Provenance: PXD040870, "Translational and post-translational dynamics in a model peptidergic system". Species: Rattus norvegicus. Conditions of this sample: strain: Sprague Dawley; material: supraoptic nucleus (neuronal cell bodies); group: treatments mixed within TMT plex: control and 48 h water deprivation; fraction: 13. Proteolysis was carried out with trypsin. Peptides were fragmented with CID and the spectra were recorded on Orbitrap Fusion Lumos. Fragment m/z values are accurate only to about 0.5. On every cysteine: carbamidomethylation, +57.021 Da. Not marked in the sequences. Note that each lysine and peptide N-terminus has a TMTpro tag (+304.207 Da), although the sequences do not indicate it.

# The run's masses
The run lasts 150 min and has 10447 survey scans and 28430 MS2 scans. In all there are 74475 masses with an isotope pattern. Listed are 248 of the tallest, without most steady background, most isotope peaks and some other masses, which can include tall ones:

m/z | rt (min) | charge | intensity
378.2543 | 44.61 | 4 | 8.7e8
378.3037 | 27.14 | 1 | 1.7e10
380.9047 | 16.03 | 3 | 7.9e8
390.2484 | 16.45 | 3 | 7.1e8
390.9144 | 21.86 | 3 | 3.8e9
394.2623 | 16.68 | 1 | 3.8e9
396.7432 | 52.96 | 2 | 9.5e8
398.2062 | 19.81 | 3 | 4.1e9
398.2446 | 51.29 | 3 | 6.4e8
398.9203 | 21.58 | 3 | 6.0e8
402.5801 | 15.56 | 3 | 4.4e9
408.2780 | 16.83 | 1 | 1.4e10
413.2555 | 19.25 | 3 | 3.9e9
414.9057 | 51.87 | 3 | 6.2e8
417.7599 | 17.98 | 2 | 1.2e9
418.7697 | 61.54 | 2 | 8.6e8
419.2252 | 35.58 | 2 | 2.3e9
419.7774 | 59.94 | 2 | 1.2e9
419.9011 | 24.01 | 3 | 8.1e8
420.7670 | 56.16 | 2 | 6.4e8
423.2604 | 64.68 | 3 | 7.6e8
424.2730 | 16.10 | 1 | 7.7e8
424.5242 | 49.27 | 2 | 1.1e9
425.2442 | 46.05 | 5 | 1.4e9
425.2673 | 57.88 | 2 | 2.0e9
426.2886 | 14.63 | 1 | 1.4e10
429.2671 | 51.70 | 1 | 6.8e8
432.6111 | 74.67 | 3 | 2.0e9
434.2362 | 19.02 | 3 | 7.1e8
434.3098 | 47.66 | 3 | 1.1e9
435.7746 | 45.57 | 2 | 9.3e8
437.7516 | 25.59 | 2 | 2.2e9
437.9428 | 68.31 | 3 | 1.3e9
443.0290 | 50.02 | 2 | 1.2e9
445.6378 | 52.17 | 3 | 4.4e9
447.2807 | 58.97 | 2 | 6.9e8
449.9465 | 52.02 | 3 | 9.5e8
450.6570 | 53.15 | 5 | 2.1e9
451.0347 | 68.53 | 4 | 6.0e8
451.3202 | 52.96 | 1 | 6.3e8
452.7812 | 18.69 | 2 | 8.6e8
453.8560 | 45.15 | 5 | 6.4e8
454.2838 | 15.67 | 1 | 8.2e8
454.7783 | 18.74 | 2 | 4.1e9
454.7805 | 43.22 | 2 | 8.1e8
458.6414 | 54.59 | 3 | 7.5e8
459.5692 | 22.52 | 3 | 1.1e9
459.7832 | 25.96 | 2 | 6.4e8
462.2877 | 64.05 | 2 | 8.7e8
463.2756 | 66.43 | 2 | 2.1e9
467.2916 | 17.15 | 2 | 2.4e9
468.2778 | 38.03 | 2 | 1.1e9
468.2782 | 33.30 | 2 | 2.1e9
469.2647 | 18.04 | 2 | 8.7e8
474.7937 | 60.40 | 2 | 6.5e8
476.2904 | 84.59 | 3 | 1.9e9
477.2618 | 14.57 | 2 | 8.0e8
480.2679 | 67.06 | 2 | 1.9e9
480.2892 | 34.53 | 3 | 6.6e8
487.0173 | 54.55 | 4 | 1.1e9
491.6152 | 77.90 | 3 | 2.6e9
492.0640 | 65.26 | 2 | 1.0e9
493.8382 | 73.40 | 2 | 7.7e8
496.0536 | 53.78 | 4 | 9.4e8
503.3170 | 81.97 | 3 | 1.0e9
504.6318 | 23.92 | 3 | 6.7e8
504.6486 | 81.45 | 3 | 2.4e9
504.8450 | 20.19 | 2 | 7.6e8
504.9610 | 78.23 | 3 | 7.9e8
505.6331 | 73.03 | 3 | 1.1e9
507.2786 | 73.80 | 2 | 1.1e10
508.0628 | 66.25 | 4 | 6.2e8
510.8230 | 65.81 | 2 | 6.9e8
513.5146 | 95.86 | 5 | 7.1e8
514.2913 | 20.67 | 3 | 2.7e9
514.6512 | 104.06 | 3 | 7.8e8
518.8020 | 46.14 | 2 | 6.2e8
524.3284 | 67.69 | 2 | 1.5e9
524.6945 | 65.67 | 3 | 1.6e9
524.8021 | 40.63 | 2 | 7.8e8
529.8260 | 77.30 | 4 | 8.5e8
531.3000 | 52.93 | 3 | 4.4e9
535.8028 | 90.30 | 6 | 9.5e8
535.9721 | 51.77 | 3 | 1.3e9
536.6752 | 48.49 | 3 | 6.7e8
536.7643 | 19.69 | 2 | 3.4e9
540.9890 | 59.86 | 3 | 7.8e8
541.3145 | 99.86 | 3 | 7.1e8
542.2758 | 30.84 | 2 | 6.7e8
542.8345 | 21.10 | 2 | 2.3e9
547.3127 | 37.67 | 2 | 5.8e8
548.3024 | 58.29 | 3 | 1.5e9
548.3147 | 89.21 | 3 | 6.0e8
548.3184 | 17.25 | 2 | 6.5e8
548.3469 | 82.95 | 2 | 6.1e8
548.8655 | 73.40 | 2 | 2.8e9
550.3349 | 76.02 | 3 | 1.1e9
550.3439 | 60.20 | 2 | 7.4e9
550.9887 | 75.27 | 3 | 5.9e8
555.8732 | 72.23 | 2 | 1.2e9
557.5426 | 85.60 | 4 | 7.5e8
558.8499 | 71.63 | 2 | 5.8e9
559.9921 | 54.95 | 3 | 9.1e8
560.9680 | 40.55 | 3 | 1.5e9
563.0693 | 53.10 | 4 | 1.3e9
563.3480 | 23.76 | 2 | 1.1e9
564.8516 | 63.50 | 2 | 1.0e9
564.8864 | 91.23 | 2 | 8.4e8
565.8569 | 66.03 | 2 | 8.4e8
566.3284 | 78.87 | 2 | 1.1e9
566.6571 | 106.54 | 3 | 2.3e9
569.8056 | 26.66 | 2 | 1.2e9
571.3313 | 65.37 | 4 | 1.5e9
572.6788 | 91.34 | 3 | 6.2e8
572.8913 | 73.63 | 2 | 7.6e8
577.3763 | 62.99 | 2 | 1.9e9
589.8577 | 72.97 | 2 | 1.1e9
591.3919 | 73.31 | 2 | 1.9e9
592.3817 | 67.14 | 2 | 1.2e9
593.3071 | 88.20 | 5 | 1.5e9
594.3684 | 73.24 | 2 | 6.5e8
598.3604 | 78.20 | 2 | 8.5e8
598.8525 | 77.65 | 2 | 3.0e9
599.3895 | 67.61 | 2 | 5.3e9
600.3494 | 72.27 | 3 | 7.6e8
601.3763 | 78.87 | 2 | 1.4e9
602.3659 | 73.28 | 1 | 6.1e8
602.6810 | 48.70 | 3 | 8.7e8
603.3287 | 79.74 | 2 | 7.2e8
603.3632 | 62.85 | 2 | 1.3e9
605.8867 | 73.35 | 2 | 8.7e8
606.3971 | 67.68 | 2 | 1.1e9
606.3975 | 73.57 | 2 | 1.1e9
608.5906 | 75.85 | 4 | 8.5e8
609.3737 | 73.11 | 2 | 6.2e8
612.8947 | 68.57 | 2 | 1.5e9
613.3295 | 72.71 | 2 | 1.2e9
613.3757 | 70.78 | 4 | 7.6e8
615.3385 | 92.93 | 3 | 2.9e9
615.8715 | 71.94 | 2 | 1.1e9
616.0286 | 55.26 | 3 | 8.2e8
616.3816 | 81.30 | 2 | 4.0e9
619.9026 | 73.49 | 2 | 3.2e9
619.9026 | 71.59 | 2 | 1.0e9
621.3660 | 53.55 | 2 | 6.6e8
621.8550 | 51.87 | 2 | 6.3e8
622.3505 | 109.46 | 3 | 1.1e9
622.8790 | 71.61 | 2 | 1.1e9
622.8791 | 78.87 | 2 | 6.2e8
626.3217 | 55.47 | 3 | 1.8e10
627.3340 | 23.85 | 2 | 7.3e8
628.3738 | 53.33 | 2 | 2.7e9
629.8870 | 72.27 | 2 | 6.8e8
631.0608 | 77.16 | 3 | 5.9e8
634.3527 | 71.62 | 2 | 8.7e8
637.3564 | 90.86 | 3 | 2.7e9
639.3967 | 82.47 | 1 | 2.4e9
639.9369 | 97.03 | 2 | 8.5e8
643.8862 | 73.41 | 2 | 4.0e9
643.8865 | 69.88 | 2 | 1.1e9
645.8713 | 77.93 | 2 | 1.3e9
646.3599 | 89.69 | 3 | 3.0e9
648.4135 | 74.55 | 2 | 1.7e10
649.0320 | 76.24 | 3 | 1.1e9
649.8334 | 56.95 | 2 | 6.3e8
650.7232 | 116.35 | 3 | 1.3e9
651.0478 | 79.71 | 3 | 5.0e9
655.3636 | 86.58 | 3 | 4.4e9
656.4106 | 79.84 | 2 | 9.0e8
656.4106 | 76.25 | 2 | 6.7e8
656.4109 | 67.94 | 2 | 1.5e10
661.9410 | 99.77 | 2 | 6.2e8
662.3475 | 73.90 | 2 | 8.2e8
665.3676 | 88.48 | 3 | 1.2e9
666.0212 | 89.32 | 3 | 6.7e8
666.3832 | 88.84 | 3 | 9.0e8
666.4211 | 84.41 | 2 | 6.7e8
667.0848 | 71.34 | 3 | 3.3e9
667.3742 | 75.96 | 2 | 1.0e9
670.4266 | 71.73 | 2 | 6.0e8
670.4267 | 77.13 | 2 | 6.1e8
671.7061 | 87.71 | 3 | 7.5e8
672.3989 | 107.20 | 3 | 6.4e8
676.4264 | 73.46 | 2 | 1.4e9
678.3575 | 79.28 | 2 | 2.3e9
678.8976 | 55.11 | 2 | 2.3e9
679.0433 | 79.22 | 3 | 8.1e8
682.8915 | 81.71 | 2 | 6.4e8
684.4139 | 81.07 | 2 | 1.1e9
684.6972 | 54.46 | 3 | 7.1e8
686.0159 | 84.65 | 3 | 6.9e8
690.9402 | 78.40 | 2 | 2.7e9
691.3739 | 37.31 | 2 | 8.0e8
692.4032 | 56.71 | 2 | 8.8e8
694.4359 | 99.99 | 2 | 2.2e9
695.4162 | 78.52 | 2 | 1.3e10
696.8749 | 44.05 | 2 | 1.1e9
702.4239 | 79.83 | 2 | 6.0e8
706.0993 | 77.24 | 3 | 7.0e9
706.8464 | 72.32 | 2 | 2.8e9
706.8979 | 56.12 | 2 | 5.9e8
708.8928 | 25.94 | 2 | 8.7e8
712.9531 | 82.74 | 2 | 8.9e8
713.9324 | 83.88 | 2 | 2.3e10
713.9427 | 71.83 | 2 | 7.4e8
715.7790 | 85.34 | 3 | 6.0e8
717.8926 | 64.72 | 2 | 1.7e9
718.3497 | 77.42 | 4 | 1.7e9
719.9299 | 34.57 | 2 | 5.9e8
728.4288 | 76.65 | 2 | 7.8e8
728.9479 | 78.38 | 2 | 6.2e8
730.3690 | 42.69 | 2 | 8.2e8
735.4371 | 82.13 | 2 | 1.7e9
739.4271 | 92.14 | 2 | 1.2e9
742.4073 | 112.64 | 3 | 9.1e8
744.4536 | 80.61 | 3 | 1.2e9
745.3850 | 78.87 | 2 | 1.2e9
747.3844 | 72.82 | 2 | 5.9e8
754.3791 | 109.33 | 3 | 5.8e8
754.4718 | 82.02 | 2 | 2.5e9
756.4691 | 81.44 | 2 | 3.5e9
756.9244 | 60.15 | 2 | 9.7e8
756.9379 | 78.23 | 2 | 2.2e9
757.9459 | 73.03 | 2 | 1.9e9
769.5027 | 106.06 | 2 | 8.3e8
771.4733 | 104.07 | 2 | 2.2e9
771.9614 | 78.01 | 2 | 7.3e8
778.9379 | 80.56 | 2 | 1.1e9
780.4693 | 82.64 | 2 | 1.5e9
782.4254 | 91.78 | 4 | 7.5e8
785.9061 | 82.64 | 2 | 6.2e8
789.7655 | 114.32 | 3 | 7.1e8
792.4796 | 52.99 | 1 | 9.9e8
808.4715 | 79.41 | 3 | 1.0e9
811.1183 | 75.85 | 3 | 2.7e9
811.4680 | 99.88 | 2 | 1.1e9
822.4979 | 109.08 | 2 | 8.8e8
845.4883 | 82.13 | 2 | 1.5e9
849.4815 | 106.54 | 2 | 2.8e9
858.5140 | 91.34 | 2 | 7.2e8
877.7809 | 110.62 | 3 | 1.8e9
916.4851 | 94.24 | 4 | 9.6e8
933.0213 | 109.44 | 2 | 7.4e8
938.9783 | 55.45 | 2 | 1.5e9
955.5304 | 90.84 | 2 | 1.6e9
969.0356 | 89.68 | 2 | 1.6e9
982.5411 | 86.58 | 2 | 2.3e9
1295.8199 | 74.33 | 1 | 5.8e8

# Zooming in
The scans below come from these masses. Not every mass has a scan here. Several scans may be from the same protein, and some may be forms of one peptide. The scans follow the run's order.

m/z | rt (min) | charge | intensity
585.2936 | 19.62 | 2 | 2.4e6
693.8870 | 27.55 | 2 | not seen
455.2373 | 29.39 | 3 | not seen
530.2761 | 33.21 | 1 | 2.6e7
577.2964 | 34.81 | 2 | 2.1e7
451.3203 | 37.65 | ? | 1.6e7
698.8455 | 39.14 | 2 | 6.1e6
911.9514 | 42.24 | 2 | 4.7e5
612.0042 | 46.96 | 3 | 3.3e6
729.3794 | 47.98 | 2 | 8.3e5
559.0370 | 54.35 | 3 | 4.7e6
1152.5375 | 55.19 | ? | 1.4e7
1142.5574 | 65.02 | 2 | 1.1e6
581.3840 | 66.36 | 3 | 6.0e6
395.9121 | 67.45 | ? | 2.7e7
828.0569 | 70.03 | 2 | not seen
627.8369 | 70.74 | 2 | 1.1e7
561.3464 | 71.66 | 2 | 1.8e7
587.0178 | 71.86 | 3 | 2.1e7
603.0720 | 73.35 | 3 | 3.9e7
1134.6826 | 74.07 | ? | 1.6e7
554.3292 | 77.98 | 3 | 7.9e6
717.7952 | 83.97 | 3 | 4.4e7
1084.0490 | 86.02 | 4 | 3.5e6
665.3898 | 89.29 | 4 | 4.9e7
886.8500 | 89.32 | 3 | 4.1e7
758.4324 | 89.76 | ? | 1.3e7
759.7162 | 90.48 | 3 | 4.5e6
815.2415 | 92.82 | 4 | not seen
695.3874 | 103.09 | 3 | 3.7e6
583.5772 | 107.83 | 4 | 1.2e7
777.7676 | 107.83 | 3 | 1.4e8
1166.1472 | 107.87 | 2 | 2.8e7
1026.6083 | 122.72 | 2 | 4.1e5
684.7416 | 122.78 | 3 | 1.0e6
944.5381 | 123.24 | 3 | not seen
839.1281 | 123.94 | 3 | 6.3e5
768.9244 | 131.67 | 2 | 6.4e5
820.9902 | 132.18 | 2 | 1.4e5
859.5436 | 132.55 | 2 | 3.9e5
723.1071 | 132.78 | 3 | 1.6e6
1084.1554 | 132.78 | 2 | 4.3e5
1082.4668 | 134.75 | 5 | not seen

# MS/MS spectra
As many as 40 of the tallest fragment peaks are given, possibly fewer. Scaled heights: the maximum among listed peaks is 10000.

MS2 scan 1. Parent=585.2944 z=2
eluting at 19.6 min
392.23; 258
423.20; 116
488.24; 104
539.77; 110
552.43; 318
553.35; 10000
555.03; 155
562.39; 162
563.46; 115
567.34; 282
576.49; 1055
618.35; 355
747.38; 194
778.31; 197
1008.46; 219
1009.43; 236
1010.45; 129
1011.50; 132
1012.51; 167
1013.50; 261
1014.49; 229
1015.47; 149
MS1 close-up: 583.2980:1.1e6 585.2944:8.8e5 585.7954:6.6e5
Best match: SPEEM[+15.9949]TR, 0.90
Source protein: Tubulin-specific chaperone D (rCG_35584, A6HLP7)
What each peak is: y3 (423.20); y4 (552.43); b1 (392.23); b3 (618.35); b4 (747.38); precursor-H2O(2+) (576.49)

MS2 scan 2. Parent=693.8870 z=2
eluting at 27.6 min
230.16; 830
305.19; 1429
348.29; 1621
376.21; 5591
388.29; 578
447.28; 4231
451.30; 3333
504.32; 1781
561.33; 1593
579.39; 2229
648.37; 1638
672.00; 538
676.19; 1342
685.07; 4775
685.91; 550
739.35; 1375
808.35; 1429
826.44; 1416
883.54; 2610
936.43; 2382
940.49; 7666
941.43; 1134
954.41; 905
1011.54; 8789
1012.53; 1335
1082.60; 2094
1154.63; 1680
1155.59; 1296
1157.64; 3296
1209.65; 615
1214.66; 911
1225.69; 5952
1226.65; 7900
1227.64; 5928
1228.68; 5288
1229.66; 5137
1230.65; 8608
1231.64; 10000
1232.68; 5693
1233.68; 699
Best match: AAGGSCQK, 0.99
Source protein: Basement membrane-specific heparan sulfate proteoglycan core protein (Lama1, D4A409)
What each peak is: y1 (451.30); y2 (579.39); y3 (739.35); y4 (826.44); y5 (883.54); y6 (940.49); y7 (1011.54); b1 (376.21); b2 (447.28); b3 (504.32); b5 (648.37); b6 (808.35); b7 (936.43); a1 (348.29); b4 or y2-H2O (561.33); precursor-H2O(2+) (685.07); y6 isotope (941.43); y7 isotope (1012.53)

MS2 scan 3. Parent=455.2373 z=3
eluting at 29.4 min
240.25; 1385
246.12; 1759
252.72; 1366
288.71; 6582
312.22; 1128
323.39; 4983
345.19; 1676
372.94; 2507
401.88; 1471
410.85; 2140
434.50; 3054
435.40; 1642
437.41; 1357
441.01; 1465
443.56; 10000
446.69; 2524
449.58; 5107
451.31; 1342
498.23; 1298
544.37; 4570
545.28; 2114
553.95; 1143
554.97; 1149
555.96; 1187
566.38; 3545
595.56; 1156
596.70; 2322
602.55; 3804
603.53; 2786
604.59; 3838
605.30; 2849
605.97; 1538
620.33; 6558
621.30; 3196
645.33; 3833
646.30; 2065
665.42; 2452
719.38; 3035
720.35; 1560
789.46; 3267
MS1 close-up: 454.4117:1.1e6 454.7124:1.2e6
Best match: EGEVTTMHR, 0.99
Source protein: ATP-dependent RNA helicase SUPV3L1, mitochondrial (Supv3l1, Q5EBA1)
What each peak is: y2 (312.22); y3 (443.56); y4 (544.37); y5 (645.33); y5(2+) (323.39); y6(2+) (372.94); y7(2+) (437.41); b1 (434.50); b3 (620.33); b4 (719.38); b5(2+) (410.85); b8(2+) (595.56); b5-H2O(2+) (401.88); precursor-H2O(3+) (449.58); y4 isotope (545.28); b3 isotope (621.30); y5 isotope (646.30); b4 isotope (720.35)

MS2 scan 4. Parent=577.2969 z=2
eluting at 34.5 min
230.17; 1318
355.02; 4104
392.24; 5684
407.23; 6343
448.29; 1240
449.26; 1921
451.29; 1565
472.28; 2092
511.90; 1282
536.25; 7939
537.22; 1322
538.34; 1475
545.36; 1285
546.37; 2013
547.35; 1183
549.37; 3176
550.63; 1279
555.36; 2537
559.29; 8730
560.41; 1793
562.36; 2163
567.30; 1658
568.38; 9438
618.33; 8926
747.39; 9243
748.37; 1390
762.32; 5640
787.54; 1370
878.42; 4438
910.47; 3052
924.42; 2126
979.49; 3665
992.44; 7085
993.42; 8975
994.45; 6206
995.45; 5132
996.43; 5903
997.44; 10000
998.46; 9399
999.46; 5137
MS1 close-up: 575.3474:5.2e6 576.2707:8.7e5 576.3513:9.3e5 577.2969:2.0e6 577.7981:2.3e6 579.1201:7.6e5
Against scan 1, the neutral mass is about 15.99 Da lighter. The peaks in common include scan 1's b1, b3 and b4. Moved by the same mass: scan 1's y3 to 407.23, y4 to 536.25.
Best match: SPEEMTR, 0.98
Source protein: Tubulin-specific chaperone D (rCG_35584, A6HLP7)
What each peak is: y3 (407.23); y4 (536.25); y6 (762.32); b1 (392.24); b3 (618.33); b4 (747.39); b5 (878.42); b6 (979.49); b2-NH3 (472.28); precursor-H2O(2+) (568.38); y4 isotope (537.22); b4 isotope (748.37)

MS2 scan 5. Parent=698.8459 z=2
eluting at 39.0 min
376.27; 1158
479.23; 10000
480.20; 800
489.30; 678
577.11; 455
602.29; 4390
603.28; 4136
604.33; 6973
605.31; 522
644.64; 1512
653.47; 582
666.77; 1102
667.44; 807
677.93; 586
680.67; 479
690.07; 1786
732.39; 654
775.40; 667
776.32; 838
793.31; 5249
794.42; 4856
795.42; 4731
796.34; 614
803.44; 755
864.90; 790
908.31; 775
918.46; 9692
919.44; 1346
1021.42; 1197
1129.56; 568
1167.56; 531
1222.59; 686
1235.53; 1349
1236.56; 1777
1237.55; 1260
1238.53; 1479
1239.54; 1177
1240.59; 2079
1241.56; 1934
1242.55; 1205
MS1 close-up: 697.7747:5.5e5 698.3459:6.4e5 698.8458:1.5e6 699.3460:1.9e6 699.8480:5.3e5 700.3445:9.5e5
Best match: ALDQADSGCR, 0.99
Source protein: Mitochondrial dynamics protein MID51 (Mief1, Q5XIS8)
What each peak is: y4 (479.23); y7 (793.31); y8 (908.31); y9 (1021.42); b1 (376.27); b2 (489.30); b3 (604.33); b4 (732.39); b5 (803.44); b6 (918.46); b9 (1222.59); y5-NH3 (577.11); y7-NH3 (776.32); precursor-H2O(2+) (690.07); y4 isotope (480.20); b3 isotope (605.31); b6 isotope (919.44)

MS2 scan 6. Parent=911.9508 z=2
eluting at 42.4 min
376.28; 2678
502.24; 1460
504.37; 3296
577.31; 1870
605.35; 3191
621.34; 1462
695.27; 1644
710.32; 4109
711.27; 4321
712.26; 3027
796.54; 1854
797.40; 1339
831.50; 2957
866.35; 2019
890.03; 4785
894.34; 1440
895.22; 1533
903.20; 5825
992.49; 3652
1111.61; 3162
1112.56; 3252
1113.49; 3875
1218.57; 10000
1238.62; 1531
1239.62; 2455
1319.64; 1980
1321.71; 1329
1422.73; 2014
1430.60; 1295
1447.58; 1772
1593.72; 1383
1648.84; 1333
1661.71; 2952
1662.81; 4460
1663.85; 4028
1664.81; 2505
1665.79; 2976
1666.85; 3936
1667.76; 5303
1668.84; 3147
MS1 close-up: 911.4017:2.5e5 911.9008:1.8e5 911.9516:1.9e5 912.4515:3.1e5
Best match: AQTPESCGSVTPER, 0.99
Source protein: Filamin A interacting protein 1-like (Filip1l, D4A900)
What each peak is: y4 (502.24); y9 (992.49); y11 (1218.57); y12 (1319.64); y13 (1447.58); b1 (376.28); b2 (504.37); b3 (605.35); b5 (831.50); b10 (1321.71); b11 (1422.73); b13 (1648.84); y13-NH3 (1430.60); a3 (577.31); precursor-H2O(2+) (903.20)

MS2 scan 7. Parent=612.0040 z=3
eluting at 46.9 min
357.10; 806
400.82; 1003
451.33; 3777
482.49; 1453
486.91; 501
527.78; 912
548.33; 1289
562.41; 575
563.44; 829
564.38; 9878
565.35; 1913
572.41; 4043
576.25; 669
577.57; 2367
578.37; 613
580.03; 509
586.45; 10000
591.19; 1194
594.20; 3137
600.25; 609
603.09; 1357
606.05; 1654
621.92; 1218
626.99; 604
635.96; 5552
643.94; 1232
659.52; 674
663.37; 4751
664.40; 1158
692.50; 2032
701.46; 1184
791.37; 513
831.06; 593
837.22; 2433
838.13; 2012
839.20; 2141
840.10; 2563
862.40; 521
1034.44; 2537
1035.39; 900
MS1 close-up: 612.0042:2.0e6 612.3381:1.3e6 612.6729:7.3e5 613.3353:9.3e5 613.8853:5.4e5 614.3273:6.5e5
Best match: QDDQAGDHVIK, 0.99
Source protein: eIF-2-alpha kinase GCN2 (Eif2ak4, D4A7V9)
What each peak is: y1 (451.33); y2 (564.38); y4(2+) (400.82); y6(2+) (486.91); y9(2+) (643.94); y10(2+) (701.46); b2 (548.33); b3 (663.37); b4 (791.37); b5 (862.40); b7 (1034.44); b9(2+) (635.96); b9-H2O(2+) (626.99); y8(2+) or b8(2+) (586.45); b10(2+) or y10-H2O(2+) (692.50); precursor-H2O(3+) (606.05); y2 isotope (565.35); b3 isotope (664.40); b7 isotope (1035.39)

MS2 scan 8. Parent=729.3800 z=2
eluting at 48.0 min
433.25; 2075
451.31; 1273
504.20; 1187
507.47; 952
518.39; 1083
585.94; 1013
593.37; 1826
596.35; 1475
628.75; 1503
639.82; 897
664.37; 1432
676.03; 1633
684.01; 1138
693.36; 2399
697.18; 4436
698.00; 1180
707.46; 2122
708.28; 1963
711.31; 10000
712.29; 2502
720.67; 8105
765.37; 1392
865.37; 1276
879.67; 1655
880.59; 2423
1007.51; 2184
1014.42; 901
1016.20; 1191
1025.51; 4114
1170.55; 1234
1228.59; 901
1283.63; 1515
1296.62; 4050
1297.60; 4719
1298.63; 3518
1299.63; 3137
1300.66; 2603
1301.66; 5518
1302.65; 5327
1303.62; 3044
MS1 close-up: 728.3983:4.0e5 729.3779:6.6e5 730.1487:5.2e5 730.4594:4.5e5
Best match: QCATNQYLR, 0.99
Source protein: Leishmanolysin-like peptidase (Lmln, A0ABK0L177)
What each peak is: y3 (451.31); y5 (693.36); y7 (865.37); y8 (1025.51); b2 (593.37); b3 (664.37); b4 (765.37); b6 (1007.51); b7 (1170.55); b8 (1283.63); precursor-H2O(2+) (720.67)

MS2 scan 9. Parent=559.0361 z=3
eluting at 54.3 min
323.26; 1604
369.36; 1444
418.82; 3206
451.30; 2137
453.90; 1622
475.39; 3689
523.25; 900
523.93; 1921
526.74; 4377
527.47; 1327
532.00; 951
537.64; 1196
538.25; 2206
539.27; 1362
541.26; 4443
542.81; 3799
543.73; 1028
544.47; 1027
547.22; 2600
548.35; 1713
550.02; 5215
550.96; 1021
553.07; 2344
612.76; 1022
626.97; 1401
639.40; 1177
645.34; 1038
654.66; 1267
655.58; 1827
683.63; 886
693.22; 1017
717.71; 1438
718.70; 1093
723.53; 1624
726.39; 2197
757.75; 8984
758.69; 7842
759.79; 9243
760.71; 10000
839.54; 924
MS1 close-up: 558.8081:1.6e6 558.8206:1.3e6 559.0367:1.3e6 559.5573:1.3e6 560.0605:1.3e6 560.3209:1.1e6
Best match: KVISTSK, 0.80; else KVLSTSK, 0.10
Source protein: 2-iminobutanoate/2-iminopropanoate deaminase (Rida, P52759)
What each peak is (best match): y1 (451.30); y2 (538.25); y3 (639.40); y4 (726.39); y5 (839.54); b1(2+) (369.36); b2(2+) (418.82); b3(2+) (475.39); b6(2+) (612.76); precursor-H2O(3+) (553.07)

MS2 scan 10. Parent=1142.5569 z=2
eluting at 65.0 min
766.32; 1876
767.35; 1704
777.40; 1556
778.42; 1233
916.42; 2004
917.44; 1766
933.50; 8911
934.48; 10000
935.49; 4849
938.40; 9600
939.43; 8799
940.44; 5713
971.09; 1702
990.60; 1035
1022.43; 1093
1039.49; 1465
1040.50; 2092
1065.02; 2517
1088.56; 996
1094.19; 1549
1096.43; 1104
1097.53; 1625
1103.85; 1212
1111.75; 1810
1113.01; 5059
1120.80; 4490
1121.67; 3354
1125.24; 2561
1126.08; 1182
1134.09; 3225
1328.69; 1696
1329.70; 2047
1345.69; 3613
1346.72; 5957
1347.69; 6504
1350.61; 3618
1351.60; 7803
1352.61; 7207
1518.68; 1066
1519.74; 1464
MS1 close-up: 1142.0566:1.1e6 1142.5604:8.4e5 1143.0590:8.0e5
Best match: ATCEGDTVPDFQETRPR as its M+1 isotope, 0.90
Source protein: Endophilin-B2 (Sh3glb2, Q5PPJ9)
What each peak is: y7 (933.50); y11 (1345.69); b4 (766.32); b6 (938.40); b7 (1039.49); b10 (1350.61); y7-NH3 (916.42); y11-NH3 (1328.69); b7-NH3 (1022.43)

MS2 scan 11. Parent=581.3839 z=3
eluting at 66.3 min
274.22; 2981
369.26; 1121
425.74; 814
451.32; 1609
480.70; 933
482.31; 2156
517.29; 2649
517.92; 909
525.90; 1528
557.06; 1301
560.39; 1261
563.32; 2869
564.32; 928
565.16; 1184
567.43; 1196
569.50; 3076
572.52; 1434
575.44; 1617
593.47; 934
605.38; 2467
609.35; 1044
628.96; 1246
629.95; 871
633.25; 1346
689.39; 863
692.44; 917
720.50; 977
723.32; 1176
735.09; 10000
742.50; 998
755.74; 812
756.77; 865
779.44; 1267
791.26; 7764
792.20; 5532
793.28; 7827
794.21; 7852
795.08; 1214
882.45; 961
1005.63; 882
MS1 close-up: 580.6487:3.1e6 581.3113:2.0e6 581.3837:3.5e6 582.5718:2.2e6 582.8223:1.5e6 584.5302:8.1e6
Best match: KLLSSPGK, 0.99
Source protein: Electroneutral sodium bicarbonate exchanger 1 (Slc4a8, Q6RVG2)
What each peak is: y1 (451.32); y3 (605.38); y4 (692.44); y5 (779.44); y7 (1005.63); b1(2+) (369.26); b2(2+) (425.74); b3(2+) (482.31); b4(2+) (525.90); b5(2+) (569.50); b5-H2O(2+) (560.39); precursor-H2O(3+) (575.44)

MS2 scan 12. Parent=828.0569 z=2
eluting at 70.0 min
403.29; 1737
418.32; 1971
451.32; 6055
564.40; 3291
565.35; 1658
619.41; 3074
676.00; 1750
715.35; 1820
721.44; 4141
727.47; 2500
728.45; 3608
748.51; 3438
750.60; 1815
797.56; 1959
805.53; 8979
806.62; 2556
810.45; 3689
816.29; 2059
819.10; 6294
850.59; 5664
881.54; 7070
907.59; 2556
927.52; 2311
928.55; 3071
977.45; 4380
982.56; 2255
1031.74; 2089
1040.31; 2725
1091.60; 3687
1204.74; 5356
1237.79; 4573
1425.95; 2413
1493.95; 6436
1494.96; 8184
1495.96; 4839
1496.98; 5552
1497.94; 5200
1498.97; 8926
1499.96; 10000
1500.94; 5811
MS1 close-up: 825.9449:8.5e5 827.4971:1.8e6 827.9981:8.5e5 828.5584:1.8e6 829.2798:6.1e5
Best match: LKGPSLK, 0.95
Source protein: AHNAK nucleoprotein (Ahnak, A0ABK0LFP9)
What each peak is: y1 (451.32); y2 (564.40); y4 (748.51); y5 (805.53); y5(2+) (403.29); y6 (1237.79); y6(2+) (619.41); b1 (418.32); b2 (850.59); b3 (907.59); b5 (1091.60); b6 (1204.74); precursor-H2O(2+) (819.10); y2 isotope (565.35); y5 isotope (806.62)

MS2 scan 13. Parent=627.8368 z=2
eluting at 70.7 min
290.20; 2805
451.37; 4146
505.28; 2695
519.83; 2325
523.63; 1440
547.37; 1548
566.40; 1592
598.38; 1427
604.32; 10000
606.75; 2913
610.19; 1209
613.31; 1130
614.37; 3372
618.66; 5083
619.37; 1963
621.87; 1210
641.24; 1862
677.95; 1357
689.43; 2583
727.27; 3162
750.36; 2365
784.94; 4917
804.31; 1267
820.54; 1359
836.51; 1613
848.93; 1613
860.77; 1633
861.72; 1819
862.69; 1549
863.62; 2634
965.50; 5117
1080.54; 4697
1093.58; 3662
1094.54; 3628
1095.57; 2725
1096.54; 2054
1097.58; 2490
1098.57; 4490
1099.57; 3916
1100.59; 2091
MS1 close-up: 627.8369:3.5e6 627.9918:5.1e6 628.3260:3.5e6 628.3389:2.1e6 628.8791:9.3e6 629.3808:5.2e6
Best match: AEIAFEDR, 0.99
Source protein: Filamin-C (Flnc, D3ZHA0)
What each peak is: y2 (290.20); y6 (750.36); b2 (505.28); b4 (689.43); b5 (836.51); b6 (965.50); b7 (1080.54); precursor-H2O(2+) (618.66)

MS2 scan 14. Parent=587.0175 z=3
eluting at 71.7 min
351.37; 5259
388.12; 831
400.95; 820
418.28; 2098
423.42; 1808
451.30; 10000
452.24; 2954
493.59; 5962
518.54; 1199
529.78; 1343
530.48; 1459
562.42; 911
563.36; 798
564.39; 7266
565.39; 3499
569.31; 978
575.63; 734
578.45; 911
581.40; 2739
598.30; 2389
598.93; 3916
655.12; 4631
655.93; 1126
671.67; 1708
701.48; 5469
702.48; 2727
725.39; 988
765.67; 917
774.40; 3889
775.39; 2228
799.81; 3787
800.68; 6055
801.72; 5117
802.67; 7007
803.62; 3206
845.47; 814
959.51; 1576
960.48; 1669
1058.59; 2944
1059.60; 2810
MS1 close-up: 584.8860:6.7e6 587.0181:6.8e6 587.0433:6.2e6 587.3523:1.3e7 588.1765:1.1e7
Best match: ISGPDANVHLK, 0.99
Source protein: AHNAK nucleoprotein (Ahnak, A0ABK0LFP9)
What each peak is: y1 (451.30); y2 (564.39); y3 (701.48); y3(2+) (351.37); y4 (800.68); y4(2+) (400.95); y6(2+) (493.59); y10(2+) (671.67); b1 (418.28); b3 (562.42); b5 (774.40); b5(2+) (388.12); b6 (845.47); b6(2+) (423.42); b7 (959.51); b8 (1058.59); b8(2+) (529.78); b9(2+) (598.30); b10(2+) (655.12); y1 isotope (452.24); y2 isotope (565.39); y3 isotope (702.48); b5 isotope (775.39)

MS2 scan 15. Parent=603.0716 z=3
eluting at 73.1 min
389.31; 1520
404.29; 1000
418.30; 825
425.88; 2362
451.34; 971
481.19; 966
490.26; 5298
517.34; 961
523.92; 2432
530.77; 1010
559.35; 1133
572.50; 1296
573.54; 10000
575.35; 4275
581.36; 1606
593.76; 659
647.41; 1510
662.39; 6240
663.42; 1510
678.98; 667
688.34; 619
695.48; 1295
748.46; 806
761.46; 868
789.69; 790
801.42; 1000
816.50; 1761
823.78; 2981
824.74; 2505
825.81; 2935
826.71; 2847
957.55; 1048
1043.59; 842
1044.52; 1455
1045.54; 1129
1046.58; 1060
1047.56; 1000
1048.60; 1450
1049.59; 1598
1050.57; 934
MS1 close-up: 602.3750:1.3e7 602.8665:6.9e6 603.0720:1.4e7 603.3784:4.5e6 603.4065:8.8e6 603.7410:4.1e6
Best match: IKPVVPNK, 0.99
Source protein: MAP7 domain-containing protein 2 (Map7d2, D4A4L4)
What each peak is: y1 (451.34); y3 (662.39); y4 (761.46); y6 (957.55); y7(2+) (695.48); b1 (418.30); b2(2+) (425.88); b4(2+) (523.92); b5(2+) (573.54); b7(2+) (678.98); y3 isotope (663.42)

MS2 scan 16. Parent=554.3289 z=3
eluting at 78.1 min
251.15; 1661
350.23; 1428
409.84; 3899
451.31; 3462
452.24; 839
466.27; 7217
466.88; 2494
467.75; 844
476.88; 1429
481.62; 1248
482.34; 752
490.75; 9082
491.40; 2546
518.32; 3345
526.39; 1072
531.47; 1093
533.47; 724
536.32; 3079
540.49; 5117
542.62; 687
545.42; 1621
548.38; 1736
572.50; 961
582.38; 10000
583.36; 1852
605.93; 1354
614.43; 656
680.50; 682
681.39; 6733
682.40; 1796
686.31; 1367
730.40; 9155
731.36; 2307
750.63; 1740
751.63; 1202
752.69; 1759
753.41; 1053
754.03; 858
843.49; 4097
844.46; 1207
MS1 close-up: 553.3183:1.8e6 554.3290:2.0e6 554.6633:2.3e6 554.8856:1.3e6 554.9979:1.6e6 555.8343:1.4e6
Best match: NVPN[+0.9840]LHVMK, 0.98
Source protein: Small ribosomal subunit protein eS10 (Rps10, P63326)
What each peak is: y1 (451.31); y2 (582.38); y3 (681.39); y4(2+) (409.84); y5(2+) (466.27); y7(2+) (572.50); b2 (518.32); b4 (730.40); b5 (843.49); b6(2+) (490.75); b7(2+) (540.49); b8(2+) (605.93); b7-H2O(2+) (531.47); precursor-H2O(3+) (548.38); y1 isotope (452.24); y2 isotope (583.36); y3 isotope (682.40); b4 isotope (731.36); b5 isotope (844.46)

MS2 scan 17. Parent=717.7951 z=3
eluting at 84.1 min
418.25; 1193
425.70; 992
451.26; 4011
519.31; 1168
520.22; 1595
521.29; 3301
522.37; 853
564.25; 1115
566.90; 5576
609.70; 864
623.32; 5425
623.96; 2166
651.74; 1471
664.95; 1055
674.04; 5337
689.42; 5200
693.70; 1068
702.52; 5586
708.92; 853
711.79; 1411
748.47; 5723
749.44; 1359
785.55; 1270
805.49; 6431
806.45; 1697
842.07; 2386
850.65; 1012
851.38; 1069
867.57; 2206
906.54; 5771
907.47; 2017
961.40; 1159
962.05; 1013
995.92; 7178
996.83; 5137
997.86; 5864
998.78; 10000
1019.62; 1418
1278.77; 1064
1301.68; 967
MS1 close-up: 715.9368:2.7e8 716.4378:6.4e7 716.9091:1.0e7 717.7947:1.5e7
Best match: LKGPQITGPSLK, 0.99
Source protein: AHNAK nucleoprotein (Ahnak, A0ABK0LFP9)
What each peak is: y1 (451.26); y2 (564.25); y4 (748.47); y5 (805.49); y6 (906.54); y7 (1019.62); y10 (1301.68); y10(2+) (651.74); y11(2+) (867.57); b1 (418.25); b2 (850.65); b2(2+) (425.70); b5(2+) (566.90); b7(2+) (674.04); b8(2+) (702.52); b11(2+) (851.38); b7-H2O(2+) (664.95); b10-H2O(2+) (785.55); b11-H2O(2+) (842.07); b6(2+) or y9(2+) (623.32); precursor-H2O(3+) (711.79); y4 isotope (749.44); y5 isotope (806.45); y6 isotope (907.47)

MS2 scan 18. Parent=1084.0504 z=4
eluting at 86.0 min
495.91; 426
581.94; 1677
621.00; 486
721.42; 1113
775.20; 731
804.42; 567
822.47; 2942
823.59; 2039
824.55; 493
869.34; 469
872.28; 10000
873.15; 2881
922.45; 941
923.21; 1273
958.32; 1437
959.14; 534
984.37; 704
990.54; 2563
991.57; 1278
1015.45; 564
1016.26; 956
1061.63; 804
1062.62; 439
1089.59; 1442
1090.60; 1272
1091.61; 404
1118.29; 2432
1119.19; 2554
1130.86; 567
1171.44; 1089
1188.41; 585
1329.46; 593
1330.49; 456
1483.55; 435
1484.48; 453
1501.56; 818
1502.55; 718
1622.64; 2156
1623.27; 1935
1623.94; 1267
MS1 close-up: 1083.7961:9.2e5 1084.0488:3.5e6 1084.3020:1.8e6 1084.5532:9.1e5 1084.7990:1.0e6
Best match: TVSETPAVPPVSEDEDDDDDATPPPVIAPRPEHTK as its M+1 isotope, 0.90
Source protein: Serine/threonine-protein kinase PAK 1 (Pak1, P35465)
What each peak is: y11(2+) (775.20); y13(2+) (872.28); y15(2+) (958.32); y16(2+) (1015.45); y18(2+) (1130.86); y19(2+) (1188.41); y24(3+) (984.37); b4 (721.42); b5 (822.47); b7 (990.54); b7(2+) (495.91); b8 (1089.59); b5-H2O (804.42); a8 (1061.63); y14(2+) or b15(2+) (922.45); y27(2+) or b29-H2O(2+) (1622.64); b7 isotope (991.57)

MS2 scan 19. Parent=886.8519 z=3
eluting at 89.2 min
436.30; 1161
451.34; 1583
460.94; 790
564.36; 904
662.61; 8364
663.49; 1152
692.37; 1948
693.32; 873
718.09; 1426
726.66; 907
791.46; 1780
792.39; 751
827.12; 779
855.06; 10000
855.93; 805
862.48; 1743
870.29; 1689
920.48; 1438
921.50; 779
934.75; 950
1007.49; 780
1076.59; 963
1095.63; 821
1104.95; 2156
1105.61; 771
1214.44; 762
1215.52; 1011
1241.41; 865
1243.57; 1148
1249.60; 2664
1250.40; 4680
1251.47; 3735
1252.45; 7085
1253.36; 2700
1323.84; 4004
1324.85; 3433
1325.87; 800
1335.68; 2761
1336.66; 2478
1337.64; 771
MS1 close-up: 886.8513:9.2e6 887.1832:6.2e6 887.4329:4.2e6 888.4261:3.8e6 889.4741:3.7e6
Best match: MQQVESSLQPETLKK, 0.99
Source protein: Serine protease inhibitor A3K (Serpina3k, P05545) (or a close relative)
What each peak is: y1 (451.34); y6 (1323.84); y6(2+) (662.61); y7(2+) (726.66); y10(2+) (870.29); y11(2+) (934.75); b1 (436.30); b2 (564.36); b3 (692.37); b4 (791.46); b5 (920.48); b5(2+) (460.94); b6 (1007.49); b9 (1335.68); b14(2+) (1104.95); b14-H2O(2+) (1095.63); b3 isotope (693.32); b4 isotope (792.39); b5 isotope (921.50); y6 isotope (1324.85); b9 isotope (1336.66)

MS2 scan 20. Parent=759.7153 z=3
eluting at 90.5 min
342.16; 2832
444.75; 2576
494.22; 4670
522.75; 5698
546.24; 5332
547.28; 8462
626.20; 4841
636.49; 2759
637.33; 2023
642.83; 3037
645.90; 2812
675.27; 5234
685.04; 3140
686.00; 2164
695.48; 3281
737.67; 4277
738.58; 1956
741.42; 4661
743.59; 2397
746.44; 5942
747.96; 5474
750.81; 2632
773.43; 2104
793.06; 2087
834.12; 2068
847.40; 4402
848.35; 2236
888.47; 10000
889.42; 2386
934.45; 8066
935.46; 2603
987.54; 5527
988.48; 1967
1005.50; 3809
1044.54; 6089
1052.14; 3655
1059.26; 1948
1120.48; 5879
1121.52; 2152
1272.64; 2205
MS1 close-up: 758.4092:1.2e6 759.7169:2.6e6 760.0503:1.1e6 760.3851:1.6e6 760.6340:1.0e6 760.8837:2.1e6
Best match: ELPEDVGLDASTAESFHR, 0.99
Source protein: Spectrin beta chain (LOC314251, A6HCB4)
What each peak is: y4 (546.24); y5 (675.27); y6 (746.44); y7 (847.40); y8 (934.45); y9 (1005.50); y10 (1120.48); y12(2+) (645.90); y13(2+) (695.48); b2 (547.28); b4 (773.43); b5 (888.47); b5(2+) (444.75); b6 (987.54); b7 (1044.54); b9 (1272.64); b17(2+) (1052.14); b13-H2O(2+) (793.06); y7 isotope (848.35); b5 isotope (889.42); y8 isotope (935.46); b6 isotope (988.48); y10 isotope (1121.52)

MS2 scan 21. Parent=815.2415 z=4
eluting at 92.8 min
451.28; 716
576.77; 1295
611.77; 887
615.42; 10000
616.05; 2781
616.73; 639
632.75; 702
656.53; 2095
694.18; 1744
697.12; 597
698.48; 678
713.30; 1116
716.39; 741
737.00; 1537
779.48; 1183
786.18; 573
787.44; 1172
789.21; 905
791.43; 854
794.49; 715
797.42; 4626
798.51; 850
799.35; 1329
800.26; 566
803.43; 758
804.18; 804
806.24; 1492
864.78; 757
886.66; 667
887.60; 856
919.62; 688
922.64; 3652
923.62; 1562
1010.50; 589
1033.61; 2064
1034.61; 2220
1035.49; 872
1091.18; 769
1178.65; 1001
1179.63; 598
Best match: KVISTSKAPAAIGAYSQAVLVDR, 0.90
Source protein: 2-iminobutanoate/2-iminopropanoate deaminase (Rida, P52759)
What each peak is: y8 (887.60); y11 (1178.65); b8(2+) (864.78); b11(3+) (656.53); b12(3+) (694.18); b13(3+) (713.30); b14(3+) (737.00); b15(3+) (791.43); b18(3+) (886.66); y9-NH3 (1033.61); y11 isotope (1179.63)

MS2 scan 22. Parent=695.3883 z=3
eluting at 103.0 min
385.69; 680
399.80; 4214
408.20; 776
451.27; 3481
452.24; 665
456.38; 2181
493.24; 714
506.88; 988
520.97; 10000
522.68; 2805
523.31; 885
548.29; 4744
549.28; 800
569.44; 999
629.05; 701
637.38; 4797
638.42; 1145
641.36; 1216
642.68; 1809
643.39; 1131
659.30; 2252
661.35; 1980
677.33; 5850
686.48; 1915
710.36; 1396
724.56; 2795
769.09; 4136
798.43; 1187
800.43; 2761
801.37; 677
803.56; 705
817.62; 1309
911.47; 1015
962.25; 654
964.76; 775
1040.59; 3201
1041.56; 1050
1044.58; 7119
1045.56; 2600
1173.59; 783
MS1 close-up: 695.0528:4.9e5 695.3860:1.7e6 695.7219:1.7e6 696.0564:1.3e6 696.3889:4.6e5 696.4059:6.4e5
Best match: QDLHLEPFYWK, 0.99
Source protein: Laminin subunit alpha 2 (Lama2, A0A8I5ZPP7)
What each peak is: y1 (451.27); y2 (637.38); y3 (800.43); y5 (1044.58); y5(2+) (522.68); y6 (1173.59); y9(2+) (769.09); b2 (548.29); b3 (661.35); b4 (798.43); b4(2+) (399.80); b5 (911.47); b5(2+) (456.38); b6 (1040.59); b6(2+) (520.97); b7(2+) (569.44); b8(2+) (642.68); b9(2+) (724.56); b10(2+) or y10-H2O(2+) (817.62); y1 isotope (452.24); b2 isotope (549.28); y2 isotope (638.42); y3 isotope (801.37); b6 isotope (1041.56); y5 isotope (1045.56)

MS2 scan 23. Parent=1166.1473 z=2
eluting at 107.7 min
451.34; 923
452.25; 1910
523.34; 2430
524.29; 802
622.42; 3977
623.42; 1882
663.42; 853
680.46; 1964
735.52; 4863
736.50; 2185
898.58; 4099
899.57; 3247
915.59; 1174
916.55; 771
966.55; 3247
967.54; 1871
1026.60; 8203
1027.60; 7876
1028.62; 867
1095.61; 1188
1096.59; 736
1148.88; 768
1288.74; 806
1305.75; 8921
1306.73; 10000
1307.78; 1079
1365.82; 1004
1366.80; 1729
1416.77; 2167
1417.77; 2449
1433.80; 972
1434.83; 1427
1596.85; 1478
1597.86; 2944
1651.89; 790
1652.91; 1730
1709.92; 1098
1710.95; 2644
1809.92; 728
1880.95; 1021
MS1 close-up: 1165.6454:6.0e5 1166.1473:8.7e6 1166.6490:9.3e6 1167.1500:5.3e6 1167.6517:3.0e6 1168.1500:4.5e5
Best match: FAVLYQPLEGNDQTK, 0.99
Source protein: Receptor-type tyrosine-protein phosphatase zeta (Ptprz1, Q62656)
What each peak is: y1 (451.34); y3 (680.46); y6 (966.55); y7 (1095.61); y9 (1305.75); y10 (1433.80); y11 (1596.85); y12 (1709.92); b1 (452.25); b2 (523.34); b3 (622.42); b4 (735.52); b5 (898.58); b6 (1026.60); b9 (1365.82); b12 (1651.89); b14 (1880.95); y3-NH3 (663.42); y9-NH3 (1288.74); y10-NH3 (1416.77); b2 isotope (524.29); b3 isotope (623.42); b4 isotope (736.50); y6 isotope (967.54); y7 isotope (1096.59)

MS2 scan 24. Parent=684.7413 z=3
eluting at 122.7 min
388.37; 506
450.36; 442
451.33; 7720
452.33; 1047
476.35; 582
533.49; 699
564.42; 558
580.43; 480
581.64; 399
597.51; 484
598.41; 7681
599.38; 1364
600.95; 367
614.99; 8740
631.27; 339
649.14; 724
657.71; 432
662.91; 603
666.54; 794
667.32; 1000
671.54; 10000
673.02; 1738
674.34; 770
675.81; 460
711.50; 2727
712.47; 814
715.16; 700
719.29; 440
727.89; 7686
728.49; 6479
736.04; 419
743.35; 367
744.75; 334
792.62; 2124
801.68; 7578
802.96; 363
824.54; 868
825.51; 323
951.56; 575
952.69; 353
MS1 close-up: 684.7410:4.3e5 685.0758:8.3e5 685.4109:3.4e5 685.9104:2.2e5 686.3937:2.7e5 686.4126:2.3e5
Best match: TSM[+15.9949]VLVNYLLFK, 0.99
Source protein: Serine protease inhibitor A3K (Serpina3k, P05545) (or a close relative)
What each peak is: y1 (451.33); y2 (598.41); y3 (711.50); y4 (824.54); y7(2+) (600.95); b6 (951.56); b7(2+) (533.49); b8(2+) (614.99); b9(2+) (671.54); b10(2+) (727.89); b11(2+) (801.68); y2-H2O (580.43); b11-H2O(2+) (792.62); y1 isotope (452.33); y2 isotope (599.38); y3 isotope (712.47); y4 isotope (825.51); b6 isotope (952.69)

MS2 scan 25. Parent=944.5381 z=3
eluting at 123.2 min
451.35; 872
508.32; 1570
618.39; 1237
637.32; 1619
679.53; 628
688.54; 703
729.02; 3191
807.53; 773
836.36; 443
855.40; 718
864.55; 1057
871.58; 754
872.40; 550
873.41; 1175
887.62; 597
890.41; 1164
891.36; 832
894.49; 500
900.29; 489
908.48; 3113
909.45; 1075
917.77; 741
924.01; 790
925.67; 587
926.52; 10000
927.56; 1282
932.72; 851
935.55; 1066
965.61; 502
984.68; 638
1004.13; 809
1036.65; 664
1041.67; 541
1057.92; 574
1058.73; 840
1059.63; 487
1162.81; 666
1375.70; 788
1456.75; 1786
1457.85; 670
Best match: VTLPGVSGDVNLPEIATGGLEGK, 0.99
Source protein: AHNAK nucleoprotein (Ahnak, A0ABK0LFP9)
What each peak is: y1 (451.35); y2 (508.32); y3 (637.32); y5 (807.53); y6 (864.55); y7 (965.61); y8 (1036.65); y11 (1375.70); y11(2+) (688.54); b3 (618.39); b6 (871.58); b12 (1456.75); b12(2+) (729.02); b17(2+) (984.68); b19(2+) (1041.67); b21(2+) (1162.81); y11-H2O(2+) (679.53); b18-H2O(2+) (1004.13); b12 isotope (1457.85)

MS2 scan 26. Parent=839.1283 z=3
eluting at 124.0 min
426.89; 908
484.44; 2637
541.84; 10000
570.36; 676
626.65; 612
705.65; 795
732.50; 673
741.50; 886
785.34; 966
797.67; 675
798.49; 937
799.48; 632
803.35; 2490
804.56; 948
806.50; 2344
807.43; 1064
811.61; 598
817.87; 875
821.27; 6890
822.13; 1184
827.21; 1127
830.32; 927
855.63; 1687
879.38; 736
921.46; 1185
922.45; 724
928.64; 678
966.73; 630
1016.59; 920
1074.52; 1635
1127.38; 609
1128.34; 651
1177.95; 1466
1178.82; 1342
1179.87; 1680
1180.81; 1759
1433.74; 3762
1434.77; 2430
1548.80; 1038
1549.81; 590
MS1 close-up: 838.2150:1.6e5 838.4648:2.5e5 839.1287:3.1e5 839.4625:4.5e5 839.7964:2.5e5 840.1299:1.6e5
Best match: KDDN[+0.9840]GIGTAIDFVLSNAR, 0.99
Source protein: Mitochondrial dynamics protein MID51 (Mief1, Q5XIS8)
What each peak is: y7 (806.50); y8 (921.46); y14 (1433.74); y15 (1548.80); b2(2+) (426.89); b3(2+) (484.44); b4(2+) (541.84); b5(2+) (570.36); b9(2+) (741.50); b11(2+) (855.63); y9-H2O (1016.59); b9-H2O(2+) (732.50); y7 isotope (807.43); y8 isotope (922.45); y14 isotope (1434.77); y15 isotope (1549.81)

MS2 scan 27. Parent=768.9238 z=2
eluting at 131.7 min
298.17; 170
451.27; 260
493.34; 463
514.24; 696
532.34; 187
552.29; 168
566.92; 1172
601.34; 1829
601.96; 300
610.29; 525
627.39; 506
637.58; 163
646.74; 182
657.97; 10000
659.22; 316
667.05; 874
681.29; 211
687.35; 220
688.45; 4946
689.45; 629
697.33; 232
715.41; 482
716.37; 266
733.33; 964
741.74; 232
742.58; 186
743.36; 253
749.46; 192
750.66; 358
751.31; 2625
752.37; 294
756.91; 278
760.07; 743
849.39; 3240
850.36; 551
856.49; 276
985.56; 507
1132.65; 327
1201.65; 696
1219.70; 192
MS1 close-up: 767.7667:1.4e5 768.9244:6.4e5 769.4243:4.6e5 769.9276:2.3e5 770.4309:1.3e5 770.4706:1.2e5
Best match: GVAGVPAEFSIW, 0.99
Source protein: Filamin-C (Flnc, D3ZHA0)
What each peak is: y4 (552.29); y5 (681.29); y7 (849.39); b3 (532.34); b5 (688.45); b7 (856.49); b8 (985.56); b9 (1132.65); b10 (1219.70); b3-H2O (514.24); b10-H2O (1201.65); precursor-H2O(2+) (760.07); b5 isotope (689.45); y7 isotope (850.36)

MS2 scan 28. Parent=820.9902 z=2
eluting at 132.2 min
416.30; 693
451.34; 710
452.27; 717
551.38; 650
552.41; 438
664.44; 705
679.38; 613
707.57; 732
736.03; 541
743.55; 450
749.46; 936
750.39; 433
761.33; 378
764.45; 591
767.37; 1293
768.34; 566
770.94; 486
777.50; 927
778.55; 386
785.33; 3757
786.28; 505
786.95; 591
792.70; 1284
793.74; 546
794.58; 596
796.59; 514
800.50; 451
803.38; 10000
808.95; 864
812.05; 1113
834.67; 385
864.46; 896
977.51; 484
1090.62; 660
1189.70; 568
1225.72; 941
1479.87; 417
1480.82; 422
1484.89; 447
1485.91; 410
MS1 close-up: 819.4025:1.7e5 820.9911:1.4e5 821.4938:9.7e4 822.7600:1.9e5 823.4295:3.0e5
Best match: FVLLGYLDQLR, 0.99
Source protein: DnaJ homolog subfamily C member 16 (Dnajc16, Q5FVM7)
What each peak is: y3 (416.30); y7 (864.46); y8 (977.51); y9 (1090.62); y10 (1189.70); b1 (452.27); b2 (551.38); b3 (664.44); b4 (777.50); b5 (834.67); b8 (1225.72); a4 (749.46); precursor-H2O(2+) (812.05); b4 isotope (778.55)

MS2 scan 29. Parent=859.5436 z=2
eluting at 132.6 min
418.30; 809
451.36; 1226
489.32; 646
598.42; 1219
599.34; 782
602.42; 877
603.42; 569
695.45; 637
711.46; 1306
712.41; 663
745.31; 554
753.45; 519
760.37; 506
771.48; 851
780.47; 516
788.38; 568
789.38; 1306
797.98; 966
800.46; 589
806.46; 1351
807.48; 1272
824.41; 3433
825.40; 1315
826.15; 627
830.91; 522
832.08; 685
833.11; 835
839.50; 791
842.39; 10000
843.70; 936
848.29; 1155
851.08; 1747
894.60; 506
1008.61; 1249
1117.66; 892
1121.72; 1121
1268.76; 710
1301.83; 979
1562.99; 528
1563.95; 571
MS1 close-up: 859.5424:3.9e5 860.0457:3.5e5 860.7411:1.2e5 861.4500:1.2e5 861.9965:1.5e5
Best match: IAIYELLFK, 0.99
Source protein: Small ribosomal subunit protein eS10 (Rps10, P63326)
What each peak is: y1 (451.36); y2 (598.42); y3 (711.46); y4 (824.41); b1 (418.30); b2 (489.32); b3 (602.42); b5 (894.60); y3 isotope (712.41); y4 isotope (825.40)

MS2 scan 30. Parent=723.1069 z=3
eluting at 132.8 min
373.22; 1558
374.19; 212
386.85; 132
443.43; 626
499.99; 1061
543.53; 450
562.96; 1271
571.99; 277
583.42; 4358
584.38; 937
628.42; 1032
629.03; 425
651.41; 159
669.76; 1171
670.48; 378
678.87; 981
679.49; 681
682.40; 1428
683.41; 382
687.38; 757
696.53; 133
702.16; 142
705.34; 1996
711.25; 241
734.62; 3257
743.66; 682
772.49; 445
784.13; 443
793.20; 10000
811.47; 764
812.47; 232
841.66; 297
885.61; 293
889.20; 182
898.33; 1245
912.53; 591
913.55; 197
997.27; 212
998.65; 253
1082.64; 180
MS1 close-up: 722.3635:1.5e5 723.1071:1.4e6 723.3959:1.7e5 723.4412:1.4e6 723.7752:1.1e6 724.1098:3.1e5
Best match: LSPAVLLSGLTEVPIPTR, 0.99
Source protein: Electroneutral sodium bicarbonate exchanger 1 (Slc4a8, Q6RVG2)
What each peak is: y3 (373.22); y5 (583.42); y6 (682.40); y7 (811.47); y8 (912.53); y10 (1082.64); b5 (772.49); b6 (885.61); b7 (998.65); b7(2+) (499.99); b9(2+) (571.99); b10(2+) (628.42); b11(2+) (678.87); b12(2+) (743.66); b13(2+) (793.20); b14(2+) (841.66); b15(2+) (898.33); b17(2+) (997.27); b9-H2O(2+) (562.96); b12-H2O(2+) (734.62); y3 isotope (374.19); y6 isotope (683.41); y7 isotope (812.47); y8 isotope (913.55)

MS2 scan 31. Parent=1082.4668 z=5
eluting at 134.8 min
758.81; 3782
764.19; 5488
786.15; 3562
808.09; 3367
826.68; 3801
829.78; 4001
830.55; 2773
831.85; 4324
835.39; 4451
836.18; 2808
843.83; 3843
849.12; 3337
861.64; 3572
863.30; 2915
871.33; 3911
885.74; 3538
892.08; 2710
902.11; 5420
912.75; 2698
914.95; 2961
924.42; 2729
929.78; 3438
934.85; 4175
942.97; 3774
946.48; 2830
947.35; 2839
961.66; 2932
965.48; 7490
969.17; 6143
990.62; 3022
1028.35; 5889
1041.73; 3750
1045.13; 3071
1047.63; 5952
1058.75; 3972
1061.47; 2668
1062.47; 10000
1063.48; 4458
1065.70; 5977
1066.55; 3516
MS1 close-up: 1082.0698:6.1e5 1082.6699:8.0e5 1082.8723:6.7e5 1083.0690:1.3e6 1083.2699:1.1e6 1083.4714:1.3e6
Best match: unassigned

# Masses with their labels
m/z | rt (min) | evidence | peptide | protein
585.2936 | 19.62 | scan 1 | SPEEM[+15.9949]TR | Tubulin-specific chaperone D (A6HLP7)
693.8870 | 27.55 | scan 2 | AAGGSCQK | Lama1
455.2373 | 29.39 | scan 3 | EGEVTTMHR | Supv3l1
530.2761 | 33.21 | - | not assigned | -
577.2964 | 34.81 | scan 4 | SPEEMTR | Tubulin-specific chaperone D (A6HLP7)
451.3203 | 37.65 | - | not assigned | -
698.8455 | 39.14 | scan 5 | ALDQADSGCR | Mief1
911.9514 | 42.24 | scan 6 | AQTPESCGSVTPER | Filip1l
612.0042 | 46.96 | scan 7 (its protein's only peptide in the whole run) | QDDQAGDHVIK | Eif2ak4 (rests on one peptide)
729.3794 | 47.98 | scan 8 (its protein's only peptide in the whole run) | QCATNQYLR | Lmln (rests on one peptide)
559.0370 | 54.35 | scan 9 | KVISTSK (I or L uncertain) | Rida
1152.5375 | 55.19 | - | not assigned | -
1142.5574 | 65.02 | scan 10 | ATCEGDTVPDFQETRPR as its M+1 isotope | Sh3glb2
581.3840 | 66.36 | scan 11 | KLLSSPGK | Slc4a8
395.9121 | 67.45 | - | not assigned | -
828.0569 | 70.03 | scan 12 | LKGPSLK | Ahnak
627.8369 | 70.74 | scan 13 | AEIAFEDR | Flnc
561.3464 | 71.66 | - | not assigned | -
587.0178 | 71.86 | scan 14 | ISGPDANVHLK | Ahnak
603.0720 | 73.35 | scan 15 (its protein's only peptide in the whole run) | IKPVVPNK | Map7d2 (rests on one peptide)
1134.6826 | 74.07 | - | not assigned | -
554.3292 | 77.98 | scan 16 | NVPN[+0.9840]LHVMK | Rps10
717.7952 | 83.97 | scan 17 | LKGPQITGPSLK | Ahnak
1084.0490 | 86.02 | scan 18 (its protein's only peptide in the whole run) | TVSETPAVPPVSEDEDDDDDATPPPVIAPRPEHTK as its M+1 isotope | Pak1 (rests on one peptide)
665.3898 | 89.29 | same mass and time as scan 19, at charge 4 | MQQVESSLQPETLKK | Serpina3k (or a close relative)
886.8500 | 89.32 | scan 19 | MQQVESSLQPETLKK | Serpina3k (or a close relative)
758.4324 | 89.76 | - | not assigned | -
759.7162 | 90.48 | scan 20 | ELPEDVGLDASTAESFHR | Spectrin beta chain (A6HCB4)
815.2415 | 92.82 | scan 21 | KVISTSKAPAAIGAYSQAVLVDR | Rida
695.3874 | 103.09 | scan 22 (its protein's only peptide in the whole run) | QDLHLEPFYWK | Lama2 (rests on one peptide)
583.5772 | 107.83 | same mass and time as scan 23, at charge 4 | FAVLYQPLEGNDQTK | Ptprz1
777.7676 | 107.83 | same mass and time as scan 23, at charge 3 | FAVLYQPLEGNDQTK | Ptprz1
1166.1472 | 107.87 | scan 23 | FAVLYQPLEGNDQTK | Ptprz1
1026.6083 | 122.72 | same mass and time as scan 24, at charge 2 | TSM[+15.9949]VLVNYLLFK | Serpina3k (or a close relative)
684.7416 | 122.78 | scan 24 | TSM[+15.9949]VLVNYLLFK | Serpina3k (or a close relative)
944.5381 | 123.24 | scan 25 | VTLPGVSGDVNLPEIATGGLEGK | Ahnak
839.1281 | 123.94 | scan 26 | KDDN[+0.9840]GIGTAIDFVLSNAR | Mief1
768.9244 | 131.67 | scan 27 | GVAGVPAEFSIW | Flnc
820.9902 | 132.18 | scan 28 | FVLLGYLDQLR | Dnajc16
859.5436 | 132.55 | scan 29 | IAIYELLFK | Rps10
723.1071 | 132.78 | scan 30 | LSPAVLLSGLTEVPIPTR | Slc4a8
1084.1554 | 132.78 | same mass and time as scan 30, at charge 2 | LSPAVLLSGLTEVPIPTR | Slc4a8
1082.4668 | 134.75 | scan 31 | not assigned | -

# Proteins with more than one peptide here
- Scans 5 and 26: 2 peptides of Mitochondrial dynamics protein MID51 (Mief1, Q5XIS8). These scans cover residues 11-28 and 351-360 of its 463 residues.
- Scans 9 and 21: 2 peptides of 2-iminobutanoate/2-iminopropanoate deaminase (Rida, P52759). These scans cover residues 7-29 of its 137 residues.
- Scans 11 and 30: 2 peptides of Electroneutral sodium bicarbonate exchanger 1 (Slc4a8, Q6RVG2). These scans cover residues 321-338 and 1045-1052 of its 1092 residues.
- Scans 12, 14, 17 and 25: 4 peptides of AHNAK nucleoprotein (Ahnak, A0ABK0LFP9). These scans cover residues 411-422, 497-519, 4716-4726 and 5108-5114 of its 5678 residues.
- Scans 13 and 27: 2 peptides of Filamin-C (Flnc, D3ZHA0). These scans cover residues 2328-2339 and 2358-2365 of its 2726 residues.
- Scans 16 and 29: 2 peptides of Small ribosomal subunit protein eS10 (Rps10, P63326). These scans cover residues 9-17 and 39-47 of its 165 residues.
- Scans 19 and 24: 2 peptides of Serine protease inhibitor A3K (Serpina3k, P05545). These scans cover residues 199-210 and 280-294 of its 416 residues. Each could also come from a close relative.